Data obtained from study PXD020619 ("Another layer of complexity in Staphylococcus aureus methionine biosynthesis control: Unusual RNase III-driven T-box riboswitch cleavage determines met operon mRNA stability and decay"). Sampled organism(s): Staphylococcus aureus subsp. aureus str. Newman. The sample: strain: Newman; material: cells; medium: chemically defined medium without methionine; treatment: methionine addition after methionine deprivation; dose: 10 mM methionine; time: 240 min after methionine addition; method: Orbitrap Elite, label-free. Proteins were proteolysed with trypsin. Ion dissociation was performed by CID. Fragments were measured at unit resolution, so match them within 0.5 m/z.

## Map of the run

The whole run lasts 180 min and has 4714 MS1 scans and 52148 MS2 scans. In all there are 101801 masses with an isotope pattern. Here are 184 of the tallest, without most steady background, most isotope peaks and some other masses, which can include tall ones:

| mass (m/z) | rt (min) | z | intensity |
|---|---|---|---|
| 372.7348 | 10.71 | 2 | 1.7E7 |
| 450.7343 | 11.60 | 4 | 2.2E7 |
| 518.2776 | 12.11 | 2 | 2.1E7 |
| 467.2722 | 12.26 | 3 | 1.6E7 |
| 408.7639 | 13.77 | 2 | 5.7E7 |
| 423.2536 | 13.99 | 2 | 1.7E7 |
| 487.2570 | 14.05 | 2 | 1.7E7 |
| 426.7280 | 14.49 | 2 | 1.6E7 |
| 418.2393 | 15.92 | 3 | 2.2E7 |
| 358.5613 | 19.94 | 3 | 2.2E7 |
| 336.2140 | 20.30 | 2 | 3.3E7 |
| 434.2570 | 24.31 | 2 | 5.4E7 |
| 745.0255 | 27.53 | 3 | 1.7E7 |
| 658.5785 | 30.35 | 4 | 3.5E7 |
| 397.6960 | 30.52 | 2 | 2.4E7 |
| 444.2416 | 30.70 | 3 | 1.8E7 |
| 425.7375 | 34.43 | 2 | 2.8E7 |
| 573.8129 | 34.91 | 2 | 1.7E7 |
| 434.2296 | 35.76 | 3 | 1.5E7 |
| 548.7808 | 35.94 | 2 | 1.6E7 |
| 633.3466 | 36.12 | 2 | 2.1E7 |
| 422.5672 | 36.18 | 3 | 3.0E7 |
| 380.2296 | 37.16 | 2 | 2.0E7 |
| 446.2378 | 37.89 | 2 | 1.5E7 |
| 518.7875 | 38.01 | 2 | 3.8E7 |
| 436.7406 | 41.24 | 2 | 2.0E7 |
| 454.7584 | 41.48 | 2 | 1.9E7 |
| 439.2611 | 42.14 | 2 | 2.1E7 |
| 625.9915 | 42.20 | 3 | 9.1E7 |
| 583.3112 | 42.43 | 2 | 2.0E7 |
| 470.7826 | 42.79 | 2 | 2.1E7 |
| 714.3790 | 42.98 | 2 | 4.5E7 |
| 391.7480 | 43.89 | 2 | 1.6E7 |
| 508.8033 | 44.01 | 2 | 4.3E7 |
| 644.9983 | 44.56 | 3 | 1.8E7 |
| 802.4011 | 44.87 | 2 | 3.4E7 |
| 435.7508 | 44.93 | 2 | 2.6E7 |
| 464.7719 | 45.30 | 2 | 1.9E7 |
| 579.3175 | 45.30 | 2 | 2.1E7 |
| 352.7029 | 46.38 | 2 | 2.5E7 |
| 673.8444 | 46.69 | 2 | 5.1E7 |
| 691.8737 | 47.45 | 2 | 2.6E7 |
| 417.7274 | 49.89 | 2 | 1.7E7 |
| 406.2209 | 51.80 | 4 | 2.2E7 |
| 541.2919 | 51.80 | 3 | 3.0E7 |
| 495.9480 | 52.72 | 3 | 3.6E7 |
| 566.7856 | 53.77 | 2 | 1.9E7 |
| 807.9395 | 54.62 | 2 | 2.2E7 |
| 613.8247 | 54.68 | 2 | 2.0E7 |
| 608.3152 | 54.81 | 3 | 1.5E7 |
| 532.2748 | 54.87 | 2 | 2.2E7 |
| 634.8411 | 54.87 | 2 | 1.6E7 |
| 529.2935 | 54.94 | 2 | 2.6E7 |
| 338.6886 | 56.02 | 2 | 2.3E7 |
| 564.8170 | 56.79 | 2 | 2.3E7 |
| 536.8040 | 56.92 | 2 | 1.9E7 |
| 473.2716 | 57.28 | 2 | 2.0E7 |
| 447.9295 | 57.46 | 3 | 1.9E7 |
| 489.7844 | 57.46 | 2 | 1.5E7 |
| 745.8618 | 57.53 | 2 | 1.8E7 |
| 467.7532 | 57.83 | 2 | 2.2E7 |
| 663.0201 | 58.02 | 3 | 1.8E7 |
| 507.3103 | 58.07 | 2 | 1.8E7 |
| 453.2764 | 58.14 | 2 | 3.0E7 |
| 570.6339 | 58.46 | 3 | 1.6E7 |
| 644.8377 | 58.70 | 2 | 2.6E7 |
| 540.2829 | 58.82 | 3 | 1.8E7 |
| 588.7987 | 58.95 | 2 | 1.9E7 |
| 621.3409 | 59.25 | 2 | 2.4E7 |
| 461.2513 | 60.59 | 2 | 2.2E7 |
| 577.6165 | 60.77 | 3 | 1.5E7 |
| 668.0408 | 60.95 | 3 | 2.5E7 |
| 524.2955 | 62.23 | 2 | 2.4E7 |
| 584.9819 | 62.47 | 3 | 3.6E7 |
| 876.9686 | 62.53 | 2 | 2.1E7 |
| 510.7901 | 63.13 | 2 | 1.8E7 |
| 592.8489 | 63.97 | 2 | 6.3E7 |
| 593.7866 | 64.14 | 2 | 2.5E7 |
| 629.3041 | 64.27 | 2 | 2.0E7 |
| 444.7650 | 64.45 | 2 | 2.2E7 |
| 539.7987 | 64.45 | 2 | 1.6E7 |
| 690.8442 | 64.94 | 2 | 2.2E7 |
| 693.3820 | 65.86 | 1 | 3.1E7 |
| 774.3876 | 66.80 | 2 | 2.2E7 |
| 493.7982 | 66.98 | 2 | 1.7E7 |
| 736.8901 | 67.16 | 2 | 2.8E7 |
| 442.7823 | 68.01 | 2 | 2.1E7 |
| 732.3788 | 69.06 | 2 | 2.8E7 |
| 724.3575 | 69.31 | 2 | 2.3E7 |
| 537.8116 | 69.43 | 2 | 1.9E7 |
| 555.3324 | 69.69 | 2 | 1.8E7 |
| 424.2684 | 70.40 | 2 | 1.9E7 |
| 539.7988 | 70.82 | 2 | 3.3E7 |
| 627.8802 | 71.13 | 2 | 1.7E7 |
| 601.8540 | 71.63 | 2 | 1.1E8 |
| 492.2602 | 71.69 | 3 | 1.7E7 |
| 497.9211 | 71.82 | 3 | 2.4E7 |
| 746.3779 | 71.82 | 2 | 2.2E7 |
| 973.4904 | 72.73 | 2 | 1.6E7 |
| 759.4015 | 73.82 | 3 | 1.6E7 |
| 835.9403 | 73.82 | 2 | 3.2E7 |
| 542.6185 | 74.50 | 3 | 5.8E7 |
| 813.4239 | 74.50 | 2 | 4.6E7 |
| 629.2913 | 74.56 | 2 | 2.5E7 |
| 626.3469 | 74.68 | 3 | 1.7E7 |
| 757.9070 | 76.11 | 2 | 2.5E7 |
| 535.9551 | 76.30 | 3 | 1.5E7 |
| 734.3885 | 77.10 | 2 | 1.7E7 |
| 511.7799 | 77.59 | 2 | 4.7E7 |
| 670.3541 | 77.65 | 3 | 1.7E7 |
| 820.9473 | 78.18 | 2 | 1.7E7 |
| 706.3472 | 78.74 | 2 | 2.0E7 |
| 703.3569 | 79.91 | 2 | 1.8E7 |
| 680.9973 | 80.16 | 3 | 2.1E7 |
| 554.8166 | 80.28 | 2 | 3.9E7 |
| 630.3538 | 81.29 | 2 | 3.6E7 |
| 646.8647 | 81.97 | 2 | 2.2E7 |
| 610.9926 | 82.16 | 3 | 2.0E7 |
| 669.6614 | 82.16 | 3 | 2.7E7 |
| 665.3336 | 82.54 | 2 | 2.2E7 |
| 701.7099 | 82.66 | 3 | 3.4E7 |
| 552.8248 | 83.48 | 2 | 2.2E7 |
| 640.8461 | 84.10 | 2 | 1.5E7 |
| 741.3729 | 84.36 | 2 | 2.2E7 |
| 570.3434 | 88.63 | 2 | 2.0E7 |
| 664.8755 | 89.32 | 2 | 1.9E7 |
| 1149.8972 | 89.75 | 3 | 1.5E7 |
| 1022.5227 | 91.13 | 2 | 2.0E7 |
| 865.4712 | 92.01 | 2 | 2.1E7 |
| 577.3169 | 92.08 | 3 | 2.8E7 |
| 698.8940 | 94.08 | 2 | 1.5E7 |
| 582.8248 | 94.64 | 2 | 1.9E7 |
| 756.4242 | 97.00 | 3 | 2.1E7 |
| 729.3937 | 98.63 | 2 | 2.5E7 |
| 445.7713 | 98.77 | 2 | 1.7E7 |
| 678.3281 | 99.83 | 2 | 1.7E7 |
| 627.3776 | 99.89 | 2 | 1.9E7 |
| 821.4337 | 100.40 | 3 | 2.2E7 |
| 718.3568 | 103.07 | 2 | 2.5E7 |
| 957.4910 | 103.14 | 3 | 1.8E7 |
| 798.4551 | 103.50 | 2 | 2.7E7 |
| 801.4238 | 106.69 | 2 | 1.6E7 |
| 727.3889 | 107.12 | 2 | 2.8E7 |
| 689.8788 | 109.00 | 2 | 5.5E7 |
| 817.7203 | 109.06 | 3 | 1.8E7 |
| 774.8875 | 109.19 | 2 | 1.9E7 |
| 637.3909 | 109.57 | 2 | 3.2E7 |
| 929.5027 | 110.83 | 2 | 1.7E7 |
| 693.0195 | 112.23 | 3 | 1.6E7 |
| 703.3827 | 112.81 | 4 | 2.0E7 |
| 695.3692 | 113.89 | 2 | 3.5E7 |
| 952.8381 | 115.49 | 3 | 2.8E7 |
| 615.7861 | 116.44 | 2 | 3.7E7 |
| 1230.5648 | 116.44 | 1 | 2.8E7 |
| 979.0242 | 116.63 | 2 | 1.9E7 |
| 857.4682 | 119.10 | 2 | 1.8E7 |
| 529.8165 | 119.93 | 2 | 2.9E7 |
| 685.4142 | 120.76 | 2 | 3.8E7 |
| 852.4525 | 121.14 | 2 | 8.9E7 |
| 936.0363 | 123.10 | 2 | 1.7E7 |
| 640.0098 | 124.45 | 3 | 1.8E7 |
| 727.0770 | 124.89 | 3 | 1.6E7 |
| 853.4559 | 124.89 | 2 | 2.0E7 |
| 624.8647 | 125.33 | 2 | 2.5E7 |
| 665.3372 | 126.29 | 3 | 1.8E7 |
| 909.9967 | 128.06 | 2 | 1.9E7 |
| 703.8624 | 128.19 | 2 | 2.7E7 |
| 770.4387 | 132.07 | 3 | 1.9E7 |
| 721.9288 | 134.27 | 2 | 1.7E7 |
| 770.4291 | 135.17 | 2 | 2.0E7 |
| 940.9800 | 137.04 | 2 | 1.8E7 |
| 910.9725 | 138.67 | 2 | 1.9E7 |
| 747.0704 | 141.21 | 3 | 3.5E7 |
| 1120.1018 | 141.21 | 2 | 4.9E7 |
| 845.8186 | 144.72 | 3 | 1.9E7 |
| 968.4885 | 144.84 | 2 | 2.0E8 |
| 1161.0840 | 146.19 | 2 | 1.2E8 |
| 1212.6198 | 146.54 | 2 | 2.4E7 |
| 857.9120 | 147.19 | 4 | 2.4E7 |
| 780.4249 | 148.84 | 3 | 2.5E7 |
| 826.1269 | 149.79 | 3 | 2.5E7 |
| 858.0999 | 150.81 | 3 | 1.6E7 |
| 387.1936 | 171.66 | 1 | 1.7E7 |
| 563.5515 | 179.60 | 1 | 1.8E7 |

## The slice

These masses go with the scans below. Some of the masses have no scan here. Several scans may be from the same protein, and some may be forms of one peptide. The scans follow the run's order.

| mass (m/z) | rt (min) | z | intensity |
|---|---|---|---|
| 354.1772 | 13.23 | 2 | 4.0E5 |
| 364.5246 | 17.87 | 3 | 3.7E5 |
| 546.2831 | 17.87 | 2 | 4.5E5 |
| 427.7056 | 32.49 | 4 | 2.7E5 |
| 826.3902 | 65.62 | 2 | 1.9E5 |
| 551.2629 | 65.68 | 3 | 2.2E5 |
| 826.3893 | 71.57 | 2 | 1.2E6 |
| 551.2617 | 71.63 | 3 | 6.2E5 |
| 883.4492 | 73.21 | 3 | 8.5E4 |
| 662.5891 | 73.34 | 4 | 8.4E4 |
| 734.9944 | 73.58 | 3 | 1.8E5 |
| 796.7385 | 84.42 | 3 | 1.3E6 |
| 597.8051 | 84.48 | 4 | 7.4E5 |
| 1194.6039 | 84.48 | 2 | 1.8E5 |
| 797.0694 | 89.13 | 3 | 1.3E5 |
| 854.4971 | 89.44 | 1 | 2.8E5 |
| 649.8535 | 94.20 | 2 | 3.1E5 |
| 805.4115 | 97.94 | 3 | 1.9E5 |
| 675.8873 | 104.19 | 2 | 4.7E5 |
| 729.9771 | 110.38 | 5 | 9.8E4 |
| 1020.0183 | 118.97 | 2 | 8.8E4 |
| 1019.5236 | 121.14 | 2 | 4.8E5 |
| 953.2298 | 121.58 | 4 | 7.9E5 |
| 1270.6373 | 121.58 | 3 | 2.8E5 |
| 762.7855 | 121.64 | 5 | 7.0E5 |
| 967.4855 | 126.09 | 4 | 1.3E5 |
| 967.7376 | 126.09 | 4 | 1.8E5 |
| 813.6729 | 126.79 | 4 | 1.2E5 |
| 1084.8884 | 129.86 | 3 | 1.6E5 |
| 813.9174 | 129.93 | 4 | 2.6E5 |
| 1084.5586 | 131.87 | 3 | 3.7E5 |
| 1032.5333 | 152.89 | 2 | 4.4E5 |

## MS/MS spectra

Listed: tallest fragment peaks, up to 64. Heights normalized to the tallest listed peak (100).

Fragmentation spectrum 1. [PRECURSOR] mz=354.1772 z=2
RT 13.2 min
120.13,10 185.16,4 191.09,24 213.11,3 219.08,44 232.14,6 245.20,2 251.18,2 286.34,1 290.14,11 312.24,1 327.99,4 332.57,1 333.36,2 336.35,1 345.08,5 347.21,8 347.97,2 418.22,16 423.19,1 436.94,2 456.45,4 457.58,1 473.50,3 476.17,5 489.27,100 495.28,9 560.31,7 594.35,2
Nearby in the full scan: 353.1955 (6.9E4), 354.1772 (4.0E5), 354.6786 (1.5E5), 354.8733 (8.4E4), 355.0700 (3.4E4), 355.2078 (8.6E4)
Ranking:
- FAAADGR [0.99]
Source protein: Large ribosomal subunit protein bL31B (rpmE2, A6QIW4)
What each peak is: 232.14 y2; 347.21 y3; 418.22 y4; 489.27 y5; 245.20 y5(2+); 560.31 y6; 219.08 b2; 290.14 b3; 476.17 b5; 191.09 a2; 345.08 precursor-H2O(2+)

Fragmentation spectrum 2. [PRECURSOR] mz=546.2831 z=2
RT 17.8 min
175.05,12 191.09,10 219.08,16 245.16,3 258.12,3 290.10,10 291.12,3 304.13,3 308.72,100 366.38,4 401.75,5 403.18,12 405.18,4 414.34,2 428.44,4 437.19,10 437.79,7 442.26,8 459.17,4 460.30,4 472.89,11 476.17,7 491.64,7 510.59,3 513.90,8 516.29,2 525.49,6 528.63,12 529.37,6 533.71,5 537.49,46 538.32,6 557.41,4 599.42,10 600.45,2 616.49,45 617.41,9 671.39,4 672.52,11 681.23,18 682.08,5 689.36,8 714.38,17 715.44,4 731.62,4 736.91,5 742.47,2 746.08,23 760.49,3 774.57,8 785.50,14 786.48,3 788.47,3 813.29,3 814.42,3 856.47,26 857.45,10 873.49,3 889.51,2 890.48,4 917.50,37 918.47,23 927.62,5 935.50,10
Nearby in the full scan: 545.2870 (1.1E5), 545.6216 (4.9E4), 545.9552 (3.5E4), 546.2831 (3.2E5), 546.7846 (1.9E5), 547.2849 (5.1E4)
Against scan 1, the neutral mass is about 384.21 Da heavier. The peaks in common include scan 1's b2, b3 and b5. Moved by the same mass, divided by the ion's charge: scan 1's y2 to 616.49 (y5 here), y5 to 873.49 (y8 here), y5(2+) to 437.19 (y8(2+) here).
Ranking:
- FAAADGRVER [0.99]
Source protein: Large ribosomal subunit protein bL31B (rpmE2, A6QIW4)
What each peak is: 175.05 y1; 304.13 y2; 403.18 y3; 616.49 y5; 308.72 y5(2+); 401.75 y7(2+); 873.49 y8; 437.19 y8(2+); 472.89 y9(2+); 219.08 b2; 290.10 b3; 476.17 b5; 689.36 b7; 788.47 b8; 917.50 b9; 714.38 y6-NH3; 856.47 y8-NH3; 191.09 a2; 537.49 precursor-H2O(2+); 617.41 y5 13C; 715.44 y6-NH3 13C; 857.45 y8-NH3 13C; 918.47 b9 13C

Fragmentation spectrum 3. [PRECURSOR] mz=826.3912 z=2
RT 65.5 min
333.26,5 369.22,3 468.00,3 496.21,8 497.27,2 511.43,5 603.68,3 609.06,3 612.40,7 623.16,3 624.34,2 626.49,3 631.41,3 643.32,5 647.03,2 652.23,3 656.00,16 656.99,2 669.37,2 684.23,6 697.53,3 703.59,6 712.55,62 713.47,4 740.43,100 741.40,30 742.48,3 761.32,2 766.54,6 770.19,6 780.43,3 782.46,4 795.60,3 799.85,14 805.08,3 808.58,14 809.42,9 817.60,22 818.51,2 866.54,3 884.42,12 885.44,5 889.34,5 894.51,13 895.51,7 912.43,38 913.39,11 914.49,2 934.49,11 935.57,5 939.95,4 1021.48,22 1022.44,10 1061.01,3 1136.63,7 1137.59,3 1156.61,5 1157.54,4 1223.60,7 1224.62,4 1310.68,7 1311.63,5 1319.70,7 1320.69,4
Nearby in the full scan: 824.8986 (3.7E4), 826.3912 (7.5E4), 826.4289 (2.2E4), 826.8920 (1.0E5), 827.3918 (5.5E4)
Ranking:
- LDISSDSH[Carbamidomethyl]PFYTGR [0.90]
Source protein: Large ribosomal subunit protein bL31B (rpmE2, A6QIW4)
What each peak is: 333.26 y3; 496.21 y4; 643.32 y5; 740.43 y6; 934.49 y7; 1021.48 y8; 511.43 y8(2+); 1136.63 y9; 1223.60 y10; 612.40 y10(2+); 1310.68 y11; 656.00 y11(2+); 712.55 y12(2+); 631.41 b6; 912.43 b8; 1156.61 b10; 1319.70 b11; 894.51 b8-H2O; 884.42 a8; 817.60 precursor-H2O(2+); 497.27 y4 13C; 741.40 y6 13C; 895.51 b8-H2O 13C; 913.39 b8 13C; 935.57 y7 13C; 1022.44 y8 13C; 1137.59 y9 13C; 1157.54 b10 13C; 1224.62 y10 13C; 1311.63 y11 13C; 1320.69 b11 13C

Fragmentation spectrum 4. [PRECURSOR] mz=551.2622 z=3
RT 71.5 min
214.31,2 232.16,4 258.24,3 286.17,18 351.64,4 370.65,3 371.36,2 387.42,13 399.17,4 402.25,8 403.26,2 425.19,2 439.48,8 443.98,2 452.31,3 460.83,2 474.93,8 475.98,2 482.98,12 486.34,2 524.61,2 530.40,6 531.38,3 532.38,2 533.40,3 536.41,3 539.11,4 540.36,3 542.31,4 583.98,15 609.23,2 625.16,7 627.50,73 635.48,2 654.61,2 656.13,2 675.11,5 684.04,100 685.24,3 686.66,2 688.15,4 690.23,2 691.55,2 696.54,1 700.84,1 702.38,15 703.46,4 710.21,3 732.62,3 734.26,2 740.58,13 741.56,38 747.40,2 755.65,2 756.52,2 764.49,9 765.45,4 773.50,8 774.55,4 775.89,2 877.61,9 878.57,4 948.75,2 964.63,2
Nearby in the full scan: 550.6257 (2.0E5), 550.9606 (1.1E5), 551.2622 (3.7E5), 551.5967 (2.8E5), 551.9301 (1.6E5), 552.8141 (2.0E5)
Ranking:
- [Carbamidomethyl]-LDISSDSHPFYTGR [0.85]
Source protein: Large ribosomal subunit protein bL31B (rpmE2, A6QIW4)
What each peak is: 232.16 y2; 740.58 y6; 877.61 y7; 439.48 y7(2+); 482.98 y8(2+); 540.36 y9(2+); 583.98 y10(2+); 627.50 y11(2+); 684.04 y12(2+); 741.56 y13(2+); 286.17 b2; 399.17 b3; 258.24 a2; 878.57 y7 13C

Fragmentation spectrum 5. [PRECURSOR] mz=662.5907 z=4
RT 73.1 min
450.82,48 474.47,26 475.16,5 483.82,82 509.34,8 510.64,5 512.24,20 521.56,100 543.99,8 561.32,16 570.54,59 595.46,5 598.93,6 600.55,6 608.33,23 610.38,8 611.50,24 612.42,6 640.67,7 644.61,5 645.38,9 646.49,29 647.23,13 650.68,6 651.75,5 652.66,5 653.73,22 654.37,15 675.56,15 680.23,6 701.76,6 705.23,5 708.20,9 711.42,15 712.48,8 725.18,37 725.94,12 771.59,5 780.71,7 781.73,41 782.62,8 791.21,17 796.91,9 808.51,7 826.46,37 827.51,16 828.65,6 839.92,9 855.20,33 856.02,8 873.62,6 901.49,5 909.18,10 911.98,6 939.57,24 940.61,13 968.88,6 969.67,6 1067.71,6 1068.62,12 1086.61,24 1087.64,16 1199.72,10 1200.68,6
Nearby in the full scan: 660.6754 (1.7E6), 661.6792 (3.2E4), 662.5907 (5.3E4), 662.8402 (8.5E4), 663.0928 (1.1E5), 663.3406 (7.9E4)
Ranking:
- MKQGIHPEYHQVIFLDTTTNFK [0.99]
Source protein: Large ribosomal subunit protein bL31B (rpmE2, A6QIW4)
What each peak is: 509.34 y4; 610.38 y5; 711.42 y6; 826.46 y7; 939.57 y8; 1086.61 y9; 543.99 y9(2+); 1199.72 y10; 600.55 y10(2+); 796.91 y20(3+); 611.50 b10(2+); 675.56 b11(2+); 450.82 b11(3+); 725.18 b12(2+); 483.82 b12(3+); 781.73 b13(2+); 521.56 b13(3+); 855.20 b14(2+); 570.54 b14(3+); 608.33 b15(3+); 808.51 y7-H2O; 1068.62 y9-H2O; 712.48 y6 13C; 827.51 y7 13C; 940.61 y8 13C; 1087.64 y9 13C; 1200.68 y10 13C

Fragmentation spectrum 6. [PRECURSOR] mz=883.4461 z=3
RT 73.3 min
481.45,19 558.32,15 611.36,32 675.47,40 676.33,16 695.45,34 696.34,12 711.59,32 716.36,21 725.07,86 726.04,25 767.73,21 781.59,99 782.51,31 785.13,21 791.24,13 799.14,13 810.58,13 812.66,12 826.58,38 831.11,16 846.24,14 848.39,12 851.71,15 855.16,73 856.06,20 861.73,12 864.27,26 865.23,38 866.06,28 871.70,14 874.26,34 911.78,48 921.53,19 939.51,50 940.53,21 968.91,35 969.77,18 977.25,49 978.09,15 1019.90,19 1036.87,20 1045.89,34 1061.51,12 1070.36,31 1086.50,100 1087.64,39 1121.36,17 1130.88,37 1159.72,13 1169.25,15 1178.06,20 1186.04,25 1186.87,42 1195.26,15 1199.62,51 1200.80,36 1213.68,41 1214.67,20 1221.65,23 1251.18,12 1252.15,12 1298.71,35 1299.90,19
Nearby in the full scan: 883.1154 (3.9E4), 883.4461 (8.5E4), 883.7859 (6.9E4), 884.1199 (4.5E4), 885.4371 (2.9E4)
Against scan 5, the neutral mass is about 0.98 Da heavier. Shared peaks include that scan's b10(2+), y6, y7, y8, y9 and y10.
Ranking:
- MKQGIHPEYHQ[Deamidated]VIFLDTTTNFK [0.60]
- MKQGIHPEYHQVIFLDTTTNFK as its M+1 isotope [0.15]
Source protein: Large ribosomal subunit protein bL31B (rpmE2, A6QIW4), if the peptide is right
What each peak is (first sequence): 711.59 y6; 826.58 y7; 939.51 y8; 1086.50 y9; 1199.62 y10; 1298.71 y11; 1045.89 y17(2+); 1130.88 y19(2+); 1195.26 y20(2+); 558.32 b5; 695.45 b6; 921.53 b8; 1221.65 b10; 611.36 b10(2+); 1019.90 b17(2+); 1070.36 b18(2+); 1121.36 b19(2+); 1178.06 b20(2+); 716.36 b12-H2O(2+); 1061.51 b18-H2O(2+); 1169.25 b20-H2O(2+); 696.34 b6 13C; 940.53 y8 13C; 1087.64 y9 13C; 1200.80 y10 13C; 1299.90 y11 13C

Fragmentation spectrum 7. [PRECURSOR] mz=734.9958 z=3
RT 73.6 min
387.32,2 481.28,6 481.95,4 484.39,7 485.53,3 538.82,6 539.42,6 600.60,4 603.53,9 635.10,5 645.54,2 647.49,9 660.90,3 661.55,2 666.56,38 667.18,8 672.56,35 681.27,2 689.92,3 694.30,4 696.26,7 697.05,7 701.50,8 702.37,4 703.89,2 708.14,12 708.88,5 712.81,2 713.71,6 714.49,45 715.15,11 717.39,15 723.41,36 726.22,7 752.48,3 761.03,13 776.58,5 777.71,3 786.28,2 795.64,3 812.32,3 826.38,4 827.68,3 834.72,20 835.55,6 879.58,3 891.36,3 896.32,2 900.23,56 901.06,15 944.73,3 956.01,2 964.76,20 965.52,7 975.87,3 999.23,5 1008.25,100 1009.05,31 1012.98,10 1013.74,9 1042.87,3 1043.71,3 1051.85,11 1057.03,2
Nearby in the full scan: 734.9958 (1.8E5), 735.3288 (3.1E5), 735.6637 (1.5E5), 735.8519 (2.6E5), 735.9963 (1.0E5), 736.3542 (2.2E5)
Ranking:
- TSSEM[Oxidation]MEWEDGKEYPVIR [0.55]
- TSSEMM[Oxidation]EWEDGKEYPVIR [0.45]
The peaks do not settle the modification site.
Source protein: Large ribosomal subunit protein bL31B (rpmE2, A6QIW4)
What each peak is (first sequence): 387.32 y3; 484.39 y4; 647.49 y5; 776.58 y6; 538.82 y9(2+); 603.53 y10(2+); 761.03 y12(2+); 826.38 y13(2+); 900.23 y14(2+); 964.76 y15(2+); 1008.25 y16(2+); 672.56 y16(3+); 1051.85 y17(2+); 812.32 b7; 714.49 b12(2+); 485.53 y4 13C; 777.71 y6 13C

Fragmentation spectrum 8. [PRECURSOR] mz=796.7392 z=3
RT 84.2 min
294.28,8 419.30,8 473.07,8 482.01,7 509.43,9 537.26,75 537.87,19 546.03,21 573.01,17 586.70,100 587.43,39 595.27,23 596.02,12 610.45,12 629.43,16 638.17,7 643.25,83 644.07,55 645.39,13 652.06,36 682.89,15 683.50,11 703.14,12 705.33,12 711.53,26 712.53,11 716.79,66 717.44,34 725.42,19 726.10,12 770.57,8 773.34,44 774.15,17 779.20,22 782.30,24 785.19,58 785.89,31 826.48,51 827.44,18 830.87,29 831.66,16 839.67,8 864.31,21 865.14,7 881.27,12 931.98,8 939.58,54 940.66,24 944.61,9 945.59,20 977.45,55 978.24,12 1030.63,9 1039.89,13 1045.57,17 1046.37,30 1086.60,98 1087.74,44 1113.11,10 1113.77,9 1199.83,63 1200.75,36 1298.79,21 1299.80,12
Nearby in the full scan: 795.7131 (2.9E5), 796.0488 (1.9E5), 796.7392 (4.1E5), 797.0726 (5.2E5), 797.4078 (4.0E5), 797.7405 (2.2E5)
Against scan 5, this peptide measures about 259.14 Da lighter. Recurring here: scan 5's y4, y5, y6, y7, y8, y9 and y10. Moved by the same mass, divided by the ion's charge: scan 5's b10(2+) to 482.01 (b8(2+) here), b11(2+) to 546.03 (b9(2+) here), b12(2+) to 595.27 (b10(2+) here), b14(2+) to 725.42 (b12(2+) here).
Ranking:
- QGIHPEYHQVIFLDTTTNFK [0.99]
Source protein: Large ribosomal subunit protein bL31B (rpmE2, A6QIW4)
What each peak is: 294.28 y2; 509.43 y4; 610.45 y5; 711.53 y6; 826.48 y7; 939.58 y8; 1086.60 y9; 1199.83 y10; 1298.79 y11; 864.31 y14(2+); 977.45 y16(2+); 1045.57 y17(2+); 482.01 b8(2+); 546.03 b9(2+); 595.27 b10(2+); 725.42 b12(2+); 839.67 b14(2+); 419.30 b4-NH3; 645.39 b6-NH3; 944.61 b8-H2O; 945.59 b8-NH3; 881.27 b15-H2O(2+); 652.06 b11(2+) or y16(3+); 782.30 b13(2+) or y13(2+); 712.53 y6 13C; 827.44 y7 13C; 1087.74 y9 13C; 1200.75 y10 13C; 1299.80 y11 13C

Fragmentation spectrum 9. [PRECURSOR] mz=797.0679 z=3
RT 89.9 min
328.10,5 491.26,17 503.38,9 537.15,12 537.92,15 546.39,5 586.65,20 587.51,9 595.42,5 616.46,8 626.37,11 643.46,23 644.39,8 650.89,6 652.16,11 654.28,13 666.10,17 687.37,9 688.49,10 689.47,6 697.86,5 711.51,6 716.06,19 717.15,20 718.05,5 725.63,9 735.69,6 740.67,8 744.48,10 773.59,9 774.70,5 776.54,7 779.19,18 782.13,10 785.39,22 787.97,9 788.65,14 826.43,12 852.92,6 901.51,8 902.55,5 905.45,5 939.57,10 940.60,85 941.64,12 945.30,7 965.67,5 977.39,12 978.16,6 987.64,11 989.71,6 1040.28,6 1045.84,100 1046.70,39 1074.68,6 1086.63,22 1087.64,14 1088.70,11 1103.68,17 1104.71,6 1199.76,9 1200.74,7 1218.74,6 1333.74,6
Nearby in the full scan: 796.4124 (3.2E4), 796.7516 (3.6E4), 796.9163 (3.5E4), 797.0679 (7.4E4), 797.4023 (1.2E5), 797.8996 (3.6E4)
Against scan 8, this peptide measures about 0.99 Da heavier. The peaks in common include scan 8's b9(2+), y6, y7, y8, y9, y10, y16(2+) and y17(2+).
Ranking:
- QGIHPEYHQ[Deamidated]VIFLDTTTNFK [0.50]
- Q[Deamidated]GIHPEYHQVIFLDTTTNFK [0.25]
- QGIHPEYHQVIFLDTTTNFK as its M+1 isotope [0.10]
Source protein: Large ribosomal subunit protein bL31B (rpmE2, A6QIW4)
What each peak is (first sequence): 711.51 y6; 826.43 y7; 939.57 y8; 1086.63 y9; 1199.76 y10; 977.39 y16(2+); 1045.84 y17(2+); 697.86 y17(3+); 546.39 b9(2+); 940.60 b16(2+); 491.26 y4-H2O; 643.46 b11-H2O(2+); 773.59 b13-H2O(2+); 652.16 y16(3+) or b11(2+); 1087.64 y9 13C; 1200.74 y10 13C

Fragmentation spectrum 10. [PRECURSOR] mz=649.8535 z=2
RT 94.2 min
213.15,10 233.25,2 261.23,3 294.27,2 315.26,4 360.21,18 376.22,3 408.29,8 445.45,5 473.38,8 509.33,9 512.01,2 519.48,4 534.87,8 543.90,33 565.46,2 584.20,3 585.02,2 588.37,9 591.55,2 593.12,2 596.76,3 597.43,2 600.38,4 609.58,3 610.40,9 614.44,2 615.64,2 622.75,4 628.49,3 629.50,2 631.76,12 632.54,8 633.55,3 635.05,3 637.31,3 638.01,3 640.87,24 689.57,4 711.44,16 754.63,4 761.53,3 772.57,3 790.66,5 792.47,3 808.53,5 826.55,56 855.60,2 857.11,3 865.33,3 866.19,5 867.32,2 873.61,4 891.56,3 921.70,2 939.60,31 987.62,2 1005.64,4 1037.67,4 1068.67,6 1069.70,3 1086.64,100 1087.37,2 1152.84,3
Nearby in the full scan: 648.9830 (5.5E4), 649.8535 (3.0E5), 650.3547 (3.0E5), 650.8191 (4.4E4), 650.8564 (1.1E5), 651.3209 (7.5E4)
Compared with scan 8, the neutral mass is about 1089.50 Da lighter. The peaks in common include that scan's y2, y4, y5, y6, y7, y8 and y9.
Ranking:
- VIFLDTTTNFK [0.99]
Source protein: Large ribosomal subunit protein bL31B (rpmE2, A6QIW4)
What each peak is: 294.27 y2; 408.29 y3; 509.33 y4; 610.40 y5; 711.44 y6; 826.55 y7; 939.60 y8; 1086.64 y9; 543.90 y9(2+); 600.38 y10(2+); 213.15 b2; 360.21 b3; 473.38 b4; 588.37 b5; 689.57 b6; 891.56 b8; 1005.64 b9; 808.53 y7-H2O; 1068.67 y9-H2O; 534.87 y9-H2O(2+); 772.57 b7-H2O; 873.61 b8-H2O; 987.62 b9-H2O; 445.45 a4; 640.87 precursor-H2O(2+); 1069.70 y9-H2O 13C

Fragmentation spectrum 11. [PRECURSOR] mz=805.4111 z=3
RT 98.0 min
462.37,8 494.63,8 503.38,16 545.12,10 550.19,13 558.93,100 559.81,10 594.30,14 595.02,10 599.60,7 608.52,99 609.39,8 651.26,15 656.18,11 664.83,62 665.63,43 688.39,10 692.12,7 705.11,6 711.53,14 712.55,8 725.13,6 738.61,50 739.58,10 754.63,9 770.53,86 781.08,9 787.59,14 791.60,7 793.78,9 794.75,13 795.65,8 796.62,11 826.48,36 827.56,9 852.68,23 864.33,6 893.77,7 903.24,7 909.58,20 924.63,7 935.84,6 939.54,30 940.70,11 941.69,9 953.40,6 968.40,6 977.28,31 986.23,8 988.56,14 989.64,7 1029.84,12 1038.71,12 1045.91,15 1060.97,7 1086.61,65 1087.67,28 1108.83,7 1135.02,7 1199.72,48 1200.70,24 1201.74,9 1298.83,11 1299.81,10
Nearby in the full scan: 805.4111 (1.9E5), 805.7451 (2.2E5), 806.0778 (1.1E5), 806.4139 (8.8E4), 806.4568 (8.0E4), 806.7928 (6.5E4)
Relative to scan 8, this peptide measures about 26.02 Da heavier. Recurring here: that scan's y6, y7, y8, y9, y10, y11, y16(2+) and y17(2+). Moved by the same mass, divided by the ion's charge: that scan's b9(2+) to 558.93, b10(2+) to 608.52, b12(2+) to 738.61, b14(2+) to 852.68.
Ranking:
- [Delta:H(2)C(2)]-QGIHPEYHQVIFLDTTTNFK [0.85]
Source protein: Large ribosomal subunit protein bL31B (rpmE2, A6QIW4)
What each peak is: 711.53 y6; 826.48 y7; 939.54 y8; 1086.61 y9; 1199.72 y10; 1298.83 y11; 977.28 y16(2+); 1045.91 y17(2+); 462.37 b4; 688.39 b6; 988.56 b8; 558.93 b9(2+); 608.52 b10(2+); 664.83 b11(2+); 738.61 b12(2+); 852.68 b14(2+); 903.24 b15(2+); 1060.97 b18(2+); 705.11 y12-H2O(2+); 712.55 y6 13C; 827.56 y7 13C; 940.70 y8 13C; 989.64 b8 13C; 1087.67 y9 13C; 1200.70 y10 13C; 1299.81 y11 13C

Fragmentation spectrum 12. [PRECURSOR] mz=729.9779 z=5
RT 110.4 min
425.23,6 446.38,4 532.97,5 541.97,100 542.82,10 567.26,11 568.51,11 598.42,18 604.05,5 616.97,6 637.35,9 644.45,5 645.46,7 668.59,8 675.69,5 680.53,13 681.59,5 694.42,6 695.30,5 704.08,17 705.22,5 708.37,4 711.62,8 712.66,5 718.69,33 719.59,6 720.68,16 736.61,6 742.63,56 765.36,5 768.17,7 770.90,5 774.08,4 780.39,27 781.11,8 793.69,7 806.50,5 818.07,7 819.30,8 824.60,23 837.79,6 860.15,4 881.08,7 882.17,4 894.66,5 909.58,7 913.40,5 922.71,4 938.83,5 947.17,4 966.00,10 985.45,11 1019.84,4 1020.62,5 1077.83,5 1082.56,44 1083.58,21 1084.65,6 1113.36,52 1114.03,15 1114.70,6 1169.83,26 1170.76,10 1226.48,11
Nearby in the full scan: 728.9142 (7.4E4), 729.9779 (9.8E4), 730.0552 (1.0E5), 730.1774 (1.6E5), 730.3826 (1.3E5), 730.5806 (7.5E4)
Ranking:
- HGEKVTVDVGIAEAKPEDYDALLIPGGFSPDHLR [0.99]
Source protein: Uncharacterized protein SAV1875 (SAV1875, P0A0K0)
What each peak is: 425.23 y3; 637.35 y5; 985.45 y9; 1082.56 y10; 541.97 y10(2+); 598.42 y11(2+); 711.62 y13(2+); 966.00 y27(3+); 568.51 b11(2+); 704.08 b14(2+); 881.08 b17(2+); 680.53 b19(3+); 718.69 b20(3+); 1113.36 b21(2+); 742.63 b21(3+); 1169.83 b22(2+); 780.39 b22(3+); 1226.48 b23(2+); 1083.58 y10 13C

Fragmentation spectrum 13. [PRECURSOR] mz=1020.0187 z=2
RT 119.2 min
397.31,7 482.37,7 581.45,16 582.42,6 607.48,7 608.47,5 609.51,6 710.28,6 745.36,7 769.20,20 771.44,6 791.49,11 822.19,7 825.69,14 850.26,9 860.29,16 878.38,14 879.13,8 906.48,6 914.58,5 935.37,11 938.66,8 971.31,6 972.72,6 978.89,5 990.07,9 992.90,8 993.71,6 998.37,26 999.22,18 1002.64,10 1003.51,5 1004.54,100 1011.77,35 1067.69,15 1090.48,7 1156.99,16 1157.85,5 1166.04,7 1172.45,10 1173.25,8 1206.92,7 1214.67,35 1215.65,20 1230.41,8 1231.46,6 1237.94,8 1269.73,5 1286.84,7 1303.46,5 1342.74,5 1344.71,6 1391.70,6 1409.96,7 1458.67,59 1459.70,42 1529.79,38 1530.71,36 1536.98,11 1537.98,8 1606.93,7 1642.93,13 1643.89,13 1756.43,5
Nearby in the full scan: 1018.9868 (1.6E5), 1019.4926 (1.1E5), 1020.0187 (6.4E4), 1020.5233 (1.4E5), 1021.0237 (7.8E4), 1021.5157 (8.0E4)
Ranking:
- VAIILAN[Deamidated]EFEDIEYSSPK [0.80]
Source protein: Uncharacterized protein SAV1875 (SAV1875, P0A0K0), if the peptide is right
What each peak is: 710.28 y6; 938.66 y8; 1067.69 y9; 1214.67 y10; 1458.67 y12; 1529.79 y13; 1642.93 y14; 822.19 y14(2+); 878.38 y15(2+); 935.37 y16(2+); 397.31 b4; 825.69 b8; 972.72 b9; 482.37 a5; 581.45 y5 or b6; 1215.65 y10 13C; 1459.70 y12 13C; 1530.71 y13 13C; 1643.89 y14 13C

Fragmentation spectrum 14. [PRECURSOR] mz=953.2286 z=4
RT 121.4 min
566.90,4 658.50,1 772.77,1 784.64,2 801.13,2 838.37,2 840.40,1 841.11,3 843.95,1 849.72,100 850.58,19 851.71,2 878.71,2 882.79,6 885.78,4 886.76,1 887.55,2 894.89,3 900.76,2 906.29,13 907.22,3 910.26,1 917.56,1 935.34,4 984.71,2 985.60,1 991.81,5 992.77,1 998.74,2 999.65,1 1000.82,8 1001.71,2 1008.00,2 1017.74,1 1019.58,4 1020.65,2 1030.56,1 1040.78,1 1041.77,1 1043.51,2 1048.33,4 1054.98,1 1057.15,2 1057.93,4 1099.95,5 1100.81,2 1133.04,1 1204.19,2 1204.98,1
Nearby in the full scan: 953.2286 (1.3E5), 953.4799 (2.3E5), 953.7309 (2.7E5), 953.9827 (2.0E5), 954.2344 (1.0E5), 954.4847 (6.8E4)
Ranking:
- VTVDVGIAEAKPEDYDALLIPGGFSPDHLRGDTEGR [0.90]
Source protein: Uncharacterized protein SAV1875 (SAV1875, P0A0K0)
What each peak is: 849.72 y16(2+); 906.29 y17(2+); 887.55 b17(2+); 1000.82 b19(2+); 1057.15 b20(2+)

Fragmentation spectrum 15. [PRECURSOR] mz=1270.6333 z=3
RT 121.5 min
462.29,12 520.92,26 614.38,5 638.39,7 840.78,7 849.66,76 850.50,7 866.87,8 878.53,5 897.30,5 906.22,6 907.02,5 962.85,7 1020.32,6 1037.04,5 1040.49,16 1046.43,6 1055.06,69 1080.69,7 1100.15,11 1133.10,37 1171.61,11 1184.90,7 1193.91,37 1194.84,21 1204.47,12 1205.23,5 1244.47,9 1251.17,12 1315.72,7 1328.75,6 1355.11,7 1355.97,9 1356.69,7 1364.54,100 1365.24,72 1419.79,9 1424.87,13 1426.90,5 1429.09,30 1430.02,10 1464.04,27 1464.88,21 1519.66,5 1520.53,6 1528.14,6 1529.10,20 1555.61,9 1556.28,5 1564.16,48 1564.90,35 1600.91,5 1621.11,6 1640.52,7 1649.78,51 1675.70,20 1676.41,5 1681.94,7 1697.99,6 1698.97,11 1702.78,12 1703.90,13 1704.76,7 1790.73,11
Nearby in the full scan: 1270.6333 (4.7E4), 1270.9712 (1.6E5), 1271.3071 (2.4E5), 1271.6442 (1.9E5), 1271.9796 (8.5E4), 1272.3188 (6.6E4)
Ranking:
- VTVDVGIAEAKPEDYDALLIPGGFSPDHLRGDTEGR [0.90]
Source protein: Uncharacterized protein SAV1875 (SAV1875, P0A0K0)
What each peak is: 462.29 y4; 1040.49 y9; 520.92 y9(2+); 1600.91 y15; 1697.99 y16; 849.66 y16(2+); 906.22 y17(2+); 962.85 y18(2+); 1251.17 y23(2+); 1315.72 y24(2+); 1364.54 y25(2+); 1464.04 y27(2+); 1528.14 y28(2+); 1564.16 y29(2+); 1080.69 y30(3+); 1424.87 b14; 1702.78 b16; 1193.91 y22(2+) or b34(3+); 1703.90 b16 13C

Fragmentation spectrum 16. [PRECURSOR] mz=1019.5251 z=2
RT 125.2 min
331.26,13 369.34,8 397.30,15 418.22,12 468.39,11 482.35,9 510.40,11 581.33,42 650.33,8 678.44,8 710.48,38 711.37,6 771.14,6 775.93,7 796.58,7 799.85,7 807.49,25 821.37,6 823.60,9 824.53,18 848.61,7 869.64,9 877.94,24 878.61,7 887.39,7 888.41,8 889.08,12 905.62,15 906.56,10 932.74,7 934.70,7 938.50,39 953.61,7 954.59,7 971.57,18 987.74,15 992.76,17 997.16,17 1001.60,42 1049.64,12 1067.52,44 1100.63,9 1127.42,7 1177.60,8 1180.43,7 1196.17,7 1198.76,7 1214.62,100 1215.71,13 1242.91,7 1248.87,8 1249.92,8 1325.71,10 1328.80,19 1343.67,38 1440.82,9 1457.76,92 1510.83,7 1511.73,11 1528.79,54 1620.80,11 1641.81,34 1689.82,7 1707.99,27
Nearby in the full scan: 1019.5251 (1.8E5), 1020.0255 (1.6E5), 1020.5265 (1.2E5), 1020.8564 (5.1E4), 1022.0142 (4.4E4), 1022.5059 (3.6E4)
Ranking:
- VAIILANEFEDIEYSSPK [0.99]
Source protein: Uncharacterized protein SAV1875 (SAV1875, P0A0K0)
What each peak is: 331.26 y3; 418.22 y4; 581.33 y5; 710.48 y6; 823.60 y7; 938.50 y8; 1067.52 y9; 1214.62 y10; 1343.67 y11; 1528.79 y13; 1641.81 y14; 821.37 y14(2+); 877.94 y15(2+); 934.70 y16(2+); 397.30 b4; 510.40 b5; 824.53 b8; 971.57 b9; 1100.63 b10; 1215.71 b11; 1328.80 b12; 1620.80 b14; 1707.99 b15; 1325.71 y11-H2O; 1510.83 y13-H2O; 1511.73 y13-NH3; 678.44 b7-NH3; 807.49 b8-NH3; 953.61 b9-H2O; 954.59 b9-NH3; 1198.76 b11-NH3; 1440.82 b13-NH3; 1689.82 b15-H2O; 369.34 a4; 482.35 a5; 796.58 a8; 1457.76 y12 or b13; 711.37 y6 13C

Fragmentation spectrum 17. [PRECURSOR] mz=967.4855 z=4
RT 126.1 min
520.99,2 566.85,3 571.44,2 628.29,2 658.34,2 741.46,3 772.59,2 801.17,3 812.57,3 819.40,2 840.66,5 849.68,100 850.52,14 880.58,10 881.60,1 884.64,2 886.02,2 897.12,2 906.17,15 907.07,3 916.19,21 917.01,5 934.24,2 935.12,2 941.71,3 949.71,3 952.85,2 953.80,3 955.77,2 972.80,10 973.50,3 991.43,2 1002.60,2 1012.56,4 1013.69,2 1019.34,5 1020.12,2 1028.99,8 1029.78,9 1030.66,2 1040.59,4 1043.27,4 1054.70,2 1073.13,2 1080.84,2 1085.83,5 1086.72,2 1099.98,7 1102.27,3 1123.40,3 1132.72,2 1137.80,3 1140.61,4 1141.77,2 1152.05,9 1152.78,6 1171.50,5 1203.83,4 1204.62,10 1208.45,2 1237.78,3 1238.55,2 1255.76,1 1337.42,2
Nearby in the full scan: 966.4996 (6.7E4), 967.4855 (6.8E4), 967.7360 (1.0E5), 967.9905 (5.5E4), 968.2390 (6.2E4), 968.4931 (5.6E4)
Relative to scan 14, the neutral mass is about 57.03 Da heavier. The peaks in common include scan 14's y16(2+) and y17(2+). Shifted by that mass, divided by the ion's charge: scan 14's b17(2+) to 916.19, b19(2+) to 1028.99, b20(2+) to 1085.83.
Ranking:
- [Carbamidomethyl]-VTVDVGIAEAKPEDYDALLIPGGFSPDHLRGDTEGR [0.50]
- VTVD[Carbamidomethyl]VGIAEAKPEDYDALLIPGGFSPDHLRGDTEGR [0.10]
The peaks do not settle the modification site.
Source protein: Uncharacterized protein SAV1875 (SAV1875, P0A0K0), if the peptide is right
What each peak is (first sequence): 1040.59 y9; 849.68 y16(2+); 906.17 y17(2+); 741.46 b7; 812.57 b8; 941.71 b9; 1012.56 b10; 1140.61 b11; 1237.78 b12; 880.58 b16(2+); 916.19 b17(2+); 972.80 b18(2+); 1028.99 b19(2+); 1085.83 b20(2+); 1013.69 b10 13C; 1141.77 b11 13C

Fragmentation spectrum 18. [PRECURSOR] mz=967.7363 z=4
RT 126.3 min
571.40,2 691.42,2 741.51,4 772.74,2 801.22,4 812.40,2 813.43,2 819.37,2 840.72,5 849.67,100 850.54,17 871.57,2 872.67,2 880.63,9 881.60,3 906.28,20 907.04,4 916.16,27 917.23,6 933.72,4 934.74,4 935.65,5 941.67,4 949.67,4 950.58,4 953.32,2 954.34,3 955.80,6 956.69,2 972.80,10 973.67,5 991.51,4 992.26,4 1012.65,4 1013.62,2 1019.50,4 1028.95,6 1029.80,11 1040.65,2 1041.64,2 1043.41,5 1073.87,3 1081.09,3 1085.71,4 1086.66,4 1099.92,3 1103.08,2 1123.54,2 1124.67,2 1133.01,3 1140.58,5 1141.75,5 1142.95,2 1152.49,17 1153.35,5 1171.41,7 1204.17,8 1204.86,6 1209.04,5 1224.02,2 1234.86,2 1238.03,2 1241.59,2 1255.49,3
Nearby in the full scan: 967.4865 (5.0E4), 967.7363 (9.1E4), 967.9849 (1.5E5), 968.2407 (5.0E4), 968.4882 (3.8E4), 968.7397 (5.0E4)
Ranking: unidentified

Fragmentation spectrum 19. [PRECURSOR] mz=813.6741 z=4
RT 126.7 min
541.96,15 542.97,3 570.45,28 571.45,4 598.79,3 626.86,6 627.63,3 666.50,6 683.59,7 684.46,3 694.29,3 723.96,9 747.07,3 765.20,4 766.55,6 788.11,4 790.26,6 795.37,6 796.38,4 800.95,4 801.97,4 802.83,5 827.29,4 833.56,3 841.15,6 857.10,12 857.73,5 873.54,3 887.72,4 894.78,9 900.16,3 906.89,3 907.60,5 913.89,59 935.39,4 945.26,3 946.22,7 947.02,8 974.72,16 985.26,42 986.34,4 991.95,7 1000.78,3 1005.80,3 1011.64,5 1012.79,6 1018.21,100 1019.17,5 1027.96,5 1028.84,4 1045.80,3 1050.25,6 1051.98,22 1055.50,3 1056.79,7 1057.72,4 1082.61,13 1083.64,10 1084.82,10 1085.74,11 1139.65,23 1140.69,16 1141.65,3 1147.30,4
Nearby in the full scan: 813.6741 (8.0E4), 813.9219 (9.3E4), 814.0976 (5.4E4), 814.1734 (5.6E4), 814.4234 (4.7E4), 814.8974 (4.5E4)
Ranking: no peptide assigned

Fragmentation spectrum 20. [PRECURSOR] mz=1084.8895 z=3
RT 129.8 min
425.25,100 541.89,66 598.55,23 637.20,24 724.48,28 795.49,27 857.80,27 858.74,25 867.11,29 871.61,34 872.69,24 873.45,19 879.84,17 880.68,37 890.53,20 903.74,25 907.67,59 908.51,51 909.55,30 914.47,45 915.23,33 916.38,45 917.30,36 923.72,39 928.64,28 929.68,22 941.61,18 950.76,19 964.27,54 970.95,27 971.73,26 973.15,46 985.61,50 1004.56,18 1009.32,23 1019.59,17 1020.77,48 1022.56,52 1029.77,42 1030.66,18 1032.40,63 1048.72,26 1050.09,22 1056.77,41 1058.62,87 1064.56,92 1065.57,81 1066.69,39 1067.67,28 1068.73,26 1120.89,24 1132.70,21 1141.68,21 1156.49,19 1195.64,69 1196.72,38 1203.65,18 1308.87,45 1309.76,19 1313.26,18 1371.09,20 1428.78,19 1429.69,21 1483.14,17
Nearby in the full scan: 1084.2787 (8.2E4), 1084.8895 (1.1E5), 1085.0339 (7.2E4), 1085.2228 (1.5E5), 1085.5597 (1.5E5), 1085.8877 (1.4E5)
Ranking: unassigned

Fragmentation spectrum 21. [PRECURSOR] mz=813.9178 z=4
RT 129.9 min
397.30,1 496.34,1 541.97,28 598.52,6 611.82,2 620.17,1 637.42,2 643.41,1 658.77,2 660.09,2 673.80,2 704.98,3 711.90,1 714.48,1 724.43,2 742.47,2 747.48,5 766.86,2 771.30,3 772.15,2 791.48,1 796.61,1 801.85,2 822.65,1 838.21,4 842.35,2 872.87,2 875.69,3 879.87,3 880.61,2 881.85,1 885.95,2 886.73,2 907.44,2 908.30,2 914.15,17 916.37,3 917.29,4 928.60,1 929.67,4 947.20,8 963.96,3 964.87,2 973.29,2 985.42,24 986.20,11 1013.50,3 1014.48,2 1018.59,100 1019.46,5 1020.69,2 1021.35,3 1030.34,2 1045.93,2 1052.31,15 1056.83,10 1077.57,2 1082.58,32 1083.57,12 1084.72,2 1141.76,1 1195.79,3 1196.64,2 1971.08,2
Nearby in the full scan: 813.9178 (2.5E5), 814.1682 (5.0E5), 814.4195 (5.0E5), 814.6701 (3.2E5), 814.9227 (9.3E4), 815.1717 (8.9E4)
Ranking: unknown

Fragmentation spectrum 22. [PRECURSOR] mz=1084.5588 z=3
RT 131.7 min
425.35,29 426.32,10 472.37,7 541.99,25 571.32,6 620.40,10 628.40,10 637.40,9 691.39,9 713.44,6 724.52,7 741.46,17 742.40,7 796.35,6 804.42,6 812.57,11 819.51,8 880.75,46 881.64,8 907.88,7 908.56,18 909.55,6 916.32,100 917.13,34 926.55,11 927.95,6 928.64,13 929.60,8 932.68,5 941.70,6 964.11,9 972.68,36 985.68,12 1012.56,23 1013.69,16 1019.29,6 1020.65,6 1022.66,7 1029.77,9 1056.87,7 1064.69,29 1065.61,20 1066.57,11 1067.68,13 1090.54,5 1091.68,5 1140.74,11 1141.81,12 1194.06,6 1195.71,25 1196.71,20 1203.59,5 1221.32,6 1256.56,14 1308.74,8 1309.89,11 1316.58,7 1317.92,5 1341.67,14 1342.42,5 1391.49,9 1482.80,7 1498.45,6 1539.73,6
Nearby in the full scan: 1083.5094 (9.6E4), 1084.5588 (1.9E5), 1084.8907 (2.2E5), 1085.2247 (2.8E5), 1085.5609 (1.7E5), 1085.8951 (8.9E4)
Relative to scan 12, the neutral mass is about 394.20 Da lighter. Recurring here: scan 12's y3, y5, y9 and y10(2+). Moved by the same mass, divided by the ion's charge: that scan's b21(2+) to 916.32 (b17(2+) here), b22(2+) to 972.68 (b18(2+) here).
Ranking:
- [Carbamidomethyl]-VTVDVGIAEAKPEDYDALLIPGGFSPDHLR [0.75]
Source protein: Uncharacterized protein SAV1875 (SAV1875, P0A0K0), if the peptide is right
What each peak is: 425.35 y3; 637.40 y5; 724.52 y6; 928.64 y8; 985.68 y9; 541.99 y10(2+); 1195.71 y11; 804.42 y15(2+); 1056.87 y19(2+); 1341.67 y25(2+); 472.37 b4; 571.32 b5; 628.40 b6; 741.46 b7; 812.57 b8; 941.70 b9; 1012.56 b10; 1140.74 b11; 880.75 b16(2+); 916.32 b17(2+); 972.68 b18(2+); 1482.80 b28(2+); 620.40 y5-NH3; 1064.69 y10-H2O; 426.32 y3 13C; 742.40 b7 13C; 929.60 y8 13C; 1013.69 b10 13C; 1196.71 y11 13C

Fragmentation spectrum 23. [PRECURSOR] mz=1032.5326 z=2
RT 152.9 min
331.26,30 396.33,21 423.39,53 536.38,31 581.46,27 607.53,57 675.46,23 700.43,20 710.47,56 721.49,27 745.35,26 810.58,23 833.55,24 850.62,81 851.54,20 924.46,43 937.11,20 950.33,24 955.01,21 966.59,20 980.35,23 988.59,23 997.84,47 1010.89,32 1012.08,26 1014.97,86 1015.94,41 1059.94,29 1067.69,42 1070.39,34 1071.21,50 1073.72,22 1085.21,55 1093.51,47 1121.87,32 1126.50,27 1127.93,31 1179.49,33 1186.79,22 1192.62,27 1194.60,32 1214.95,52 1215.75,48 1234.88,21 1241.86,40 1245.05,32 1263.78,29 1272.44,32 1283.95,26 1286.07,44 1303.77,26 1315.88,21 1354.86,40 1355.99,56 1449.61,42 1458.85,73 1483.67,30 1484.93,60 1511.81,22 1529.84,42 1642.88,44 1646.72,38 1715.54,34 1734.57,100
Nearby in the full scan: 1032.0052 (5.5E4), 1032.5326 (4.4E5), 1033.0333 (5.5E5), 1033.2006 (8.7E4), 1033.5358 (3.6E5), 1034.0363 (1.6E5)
Compared with scan 16, this peptide measures about 26.01 Da heavier. Shared peaks include scan 16's y3, y5, y6, y9 and y10. Moved by the same mass: that scan's b4 to 423.39, b5 to 536.38, b8 to 850.62, b9 to 997.84, b10 to 1126.50.
Ranking:
- [Delta:H(2)C(2)]-VAIILANEFEDIEYSSPK [0.90]
Source protein: Uncharacterized protein SAV1875 (SAV1875, P0A0K0)
What each peak is: 331.26 y3; 581.46 y5; 710.47 y6; 1067.69 y9; 1214.95 y10; 423.39 b4; 536.38 b5; 607.53 b6; 721.49 b7; 850.62 b8; 997.84 b9; 1126.50 b10; 1241.86 b11; 1354.86 b12; 1511.81 y13-NH3; 833.55 b8-NH3; 851.54 b8 13C

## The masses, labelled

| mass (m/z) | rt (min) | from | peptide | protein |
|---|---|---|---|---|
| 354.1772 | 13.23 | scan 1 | FAAADGR | rpmE2 |
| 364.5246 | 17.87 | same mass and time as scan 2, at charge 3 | FAAADGRVER | rpmE2 |
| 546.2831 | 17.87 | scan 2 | FAAADGRVER | rpmE2 |
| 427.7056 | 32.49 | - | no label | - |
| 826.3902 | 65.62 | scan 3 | LDISSDSH[Carbamidomethyl]PFYTGR | rpmE2 |
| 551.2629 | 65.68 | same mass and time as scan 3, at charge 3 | LDISSDSH[Carbamidomethyl]PFYTGR | rpmE2 |
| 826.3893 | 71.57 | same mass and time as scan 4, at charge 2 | [Carbamidomethyl]-LDISSDSHPFYTGR | rpmE2 |
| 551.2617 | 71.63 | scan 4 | [Carbamidomethyl]-LDISSDSHPFYTGR | rpmE2 |
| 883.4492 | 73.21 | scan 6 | MKQGIHPEYHQ[Deamidated]VIFLDTTTNFK (uncertain) | rpmE2, if the peptide is right |
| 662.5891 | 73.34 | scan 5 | MKQGIHPEYHQVIFLDTTTNFK | rpmE2 |
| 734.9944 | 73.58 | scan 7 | TSSEM[Oxidation]MEWEDGKEYPVIR (site uncertain) | rpmE2 |
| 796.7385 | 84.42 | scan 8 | QGIHPEYHQVIFLDTTTNFK | rpmE2 |
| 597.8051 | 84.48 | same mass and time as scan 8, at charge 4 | QGIHPEYHQVIFLDTTTNFK | rpmE2 |
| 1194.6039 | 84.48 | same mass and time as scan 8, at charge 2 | QGIHPEYHQVIFLDTTTNFK | rpmE2 |
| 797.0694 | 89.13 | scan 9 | QGIHPEYHQ[Deamidated]VIFLDTTTNFK (modification uncertain) | rpmE2 |
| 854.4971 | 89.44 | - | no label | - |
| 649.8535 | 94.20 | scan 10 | VIFLDTTTNFK | rpmE2 |
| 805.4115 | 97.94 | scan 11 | [Delta:H(2)C(2)]-QGIHPEYHQVIFLDTTTNFK | rpmE2 |
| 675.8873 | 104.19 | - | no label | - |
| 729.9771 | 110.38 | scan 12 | HGEKVTVDVGIAEAKPEDYDALLIPGGFSPDHLR | SAV1875 |
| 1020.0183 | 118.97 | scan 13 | VAIILAN[Deamidated]EFEDIEYSSPK (uncertain) | SAV1875, if the peptide is right |
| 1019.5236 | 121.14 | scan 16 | VAIILANEFEDIEYSSPK | SAV1875 |
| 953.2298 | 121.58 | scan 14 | VTVDVGIAEAKPEDYDALLIPGGFSPDHLRGDTEGR | SAV1875 |
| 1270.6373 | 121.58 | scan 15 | VTVDVGIAEAKPEDYDALLIPGGFSPDHLRGDTEGR | SAV1875 |
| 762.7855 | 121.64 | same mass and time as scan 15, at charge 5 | VTVDVGIAEAKPEDYDALLIPGGFSPDHLRGDTEGR | SAV1875 |
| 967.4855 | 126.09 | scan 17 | [Carbamidomethyl]-VTVDVGIAEAKPEDYDALLIPGGFSPDHLRGDTEGR (uncertain) | SAV1875, if the peptide is right |
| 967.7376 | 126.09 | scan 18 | no label | - |
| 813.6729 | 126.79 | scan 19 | no label | - |
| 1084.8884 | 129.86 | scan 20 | no label | - |
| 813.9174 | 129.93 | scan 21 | no label | - |
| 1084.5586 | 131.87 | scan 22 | [Carbamidomethyl]-VTVDVGIAEAKPEDYDALLIPGGFSPDHLR (uncertain) | SAV1875, if the peptide is right |
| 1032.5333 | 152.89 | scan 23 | [Delta:H(2)C(2)]-VAIILANEFEDIEYSSPK | SAV1875 |

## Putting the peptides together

- Scans 1, 2, 3, 4, 5, 7, 8, 9, 10 and 11: 7 peptides of Large ribosomal subunit protein bL31B (rpmE2, A6QIW4). These scans cover residues 1-22, 30-61 and 64-73 of its 84 residues. Scan 6 may belong here too.
- Scans 12, 14, 15, 16 and 23: 3 peptides of Uncharacterized protein SAV1875 (SAV1875, P0A0K0). These scans cover residues 5-22 and 47-86 of its 171 residues. Scans 13, 17 and 22 may belong here too.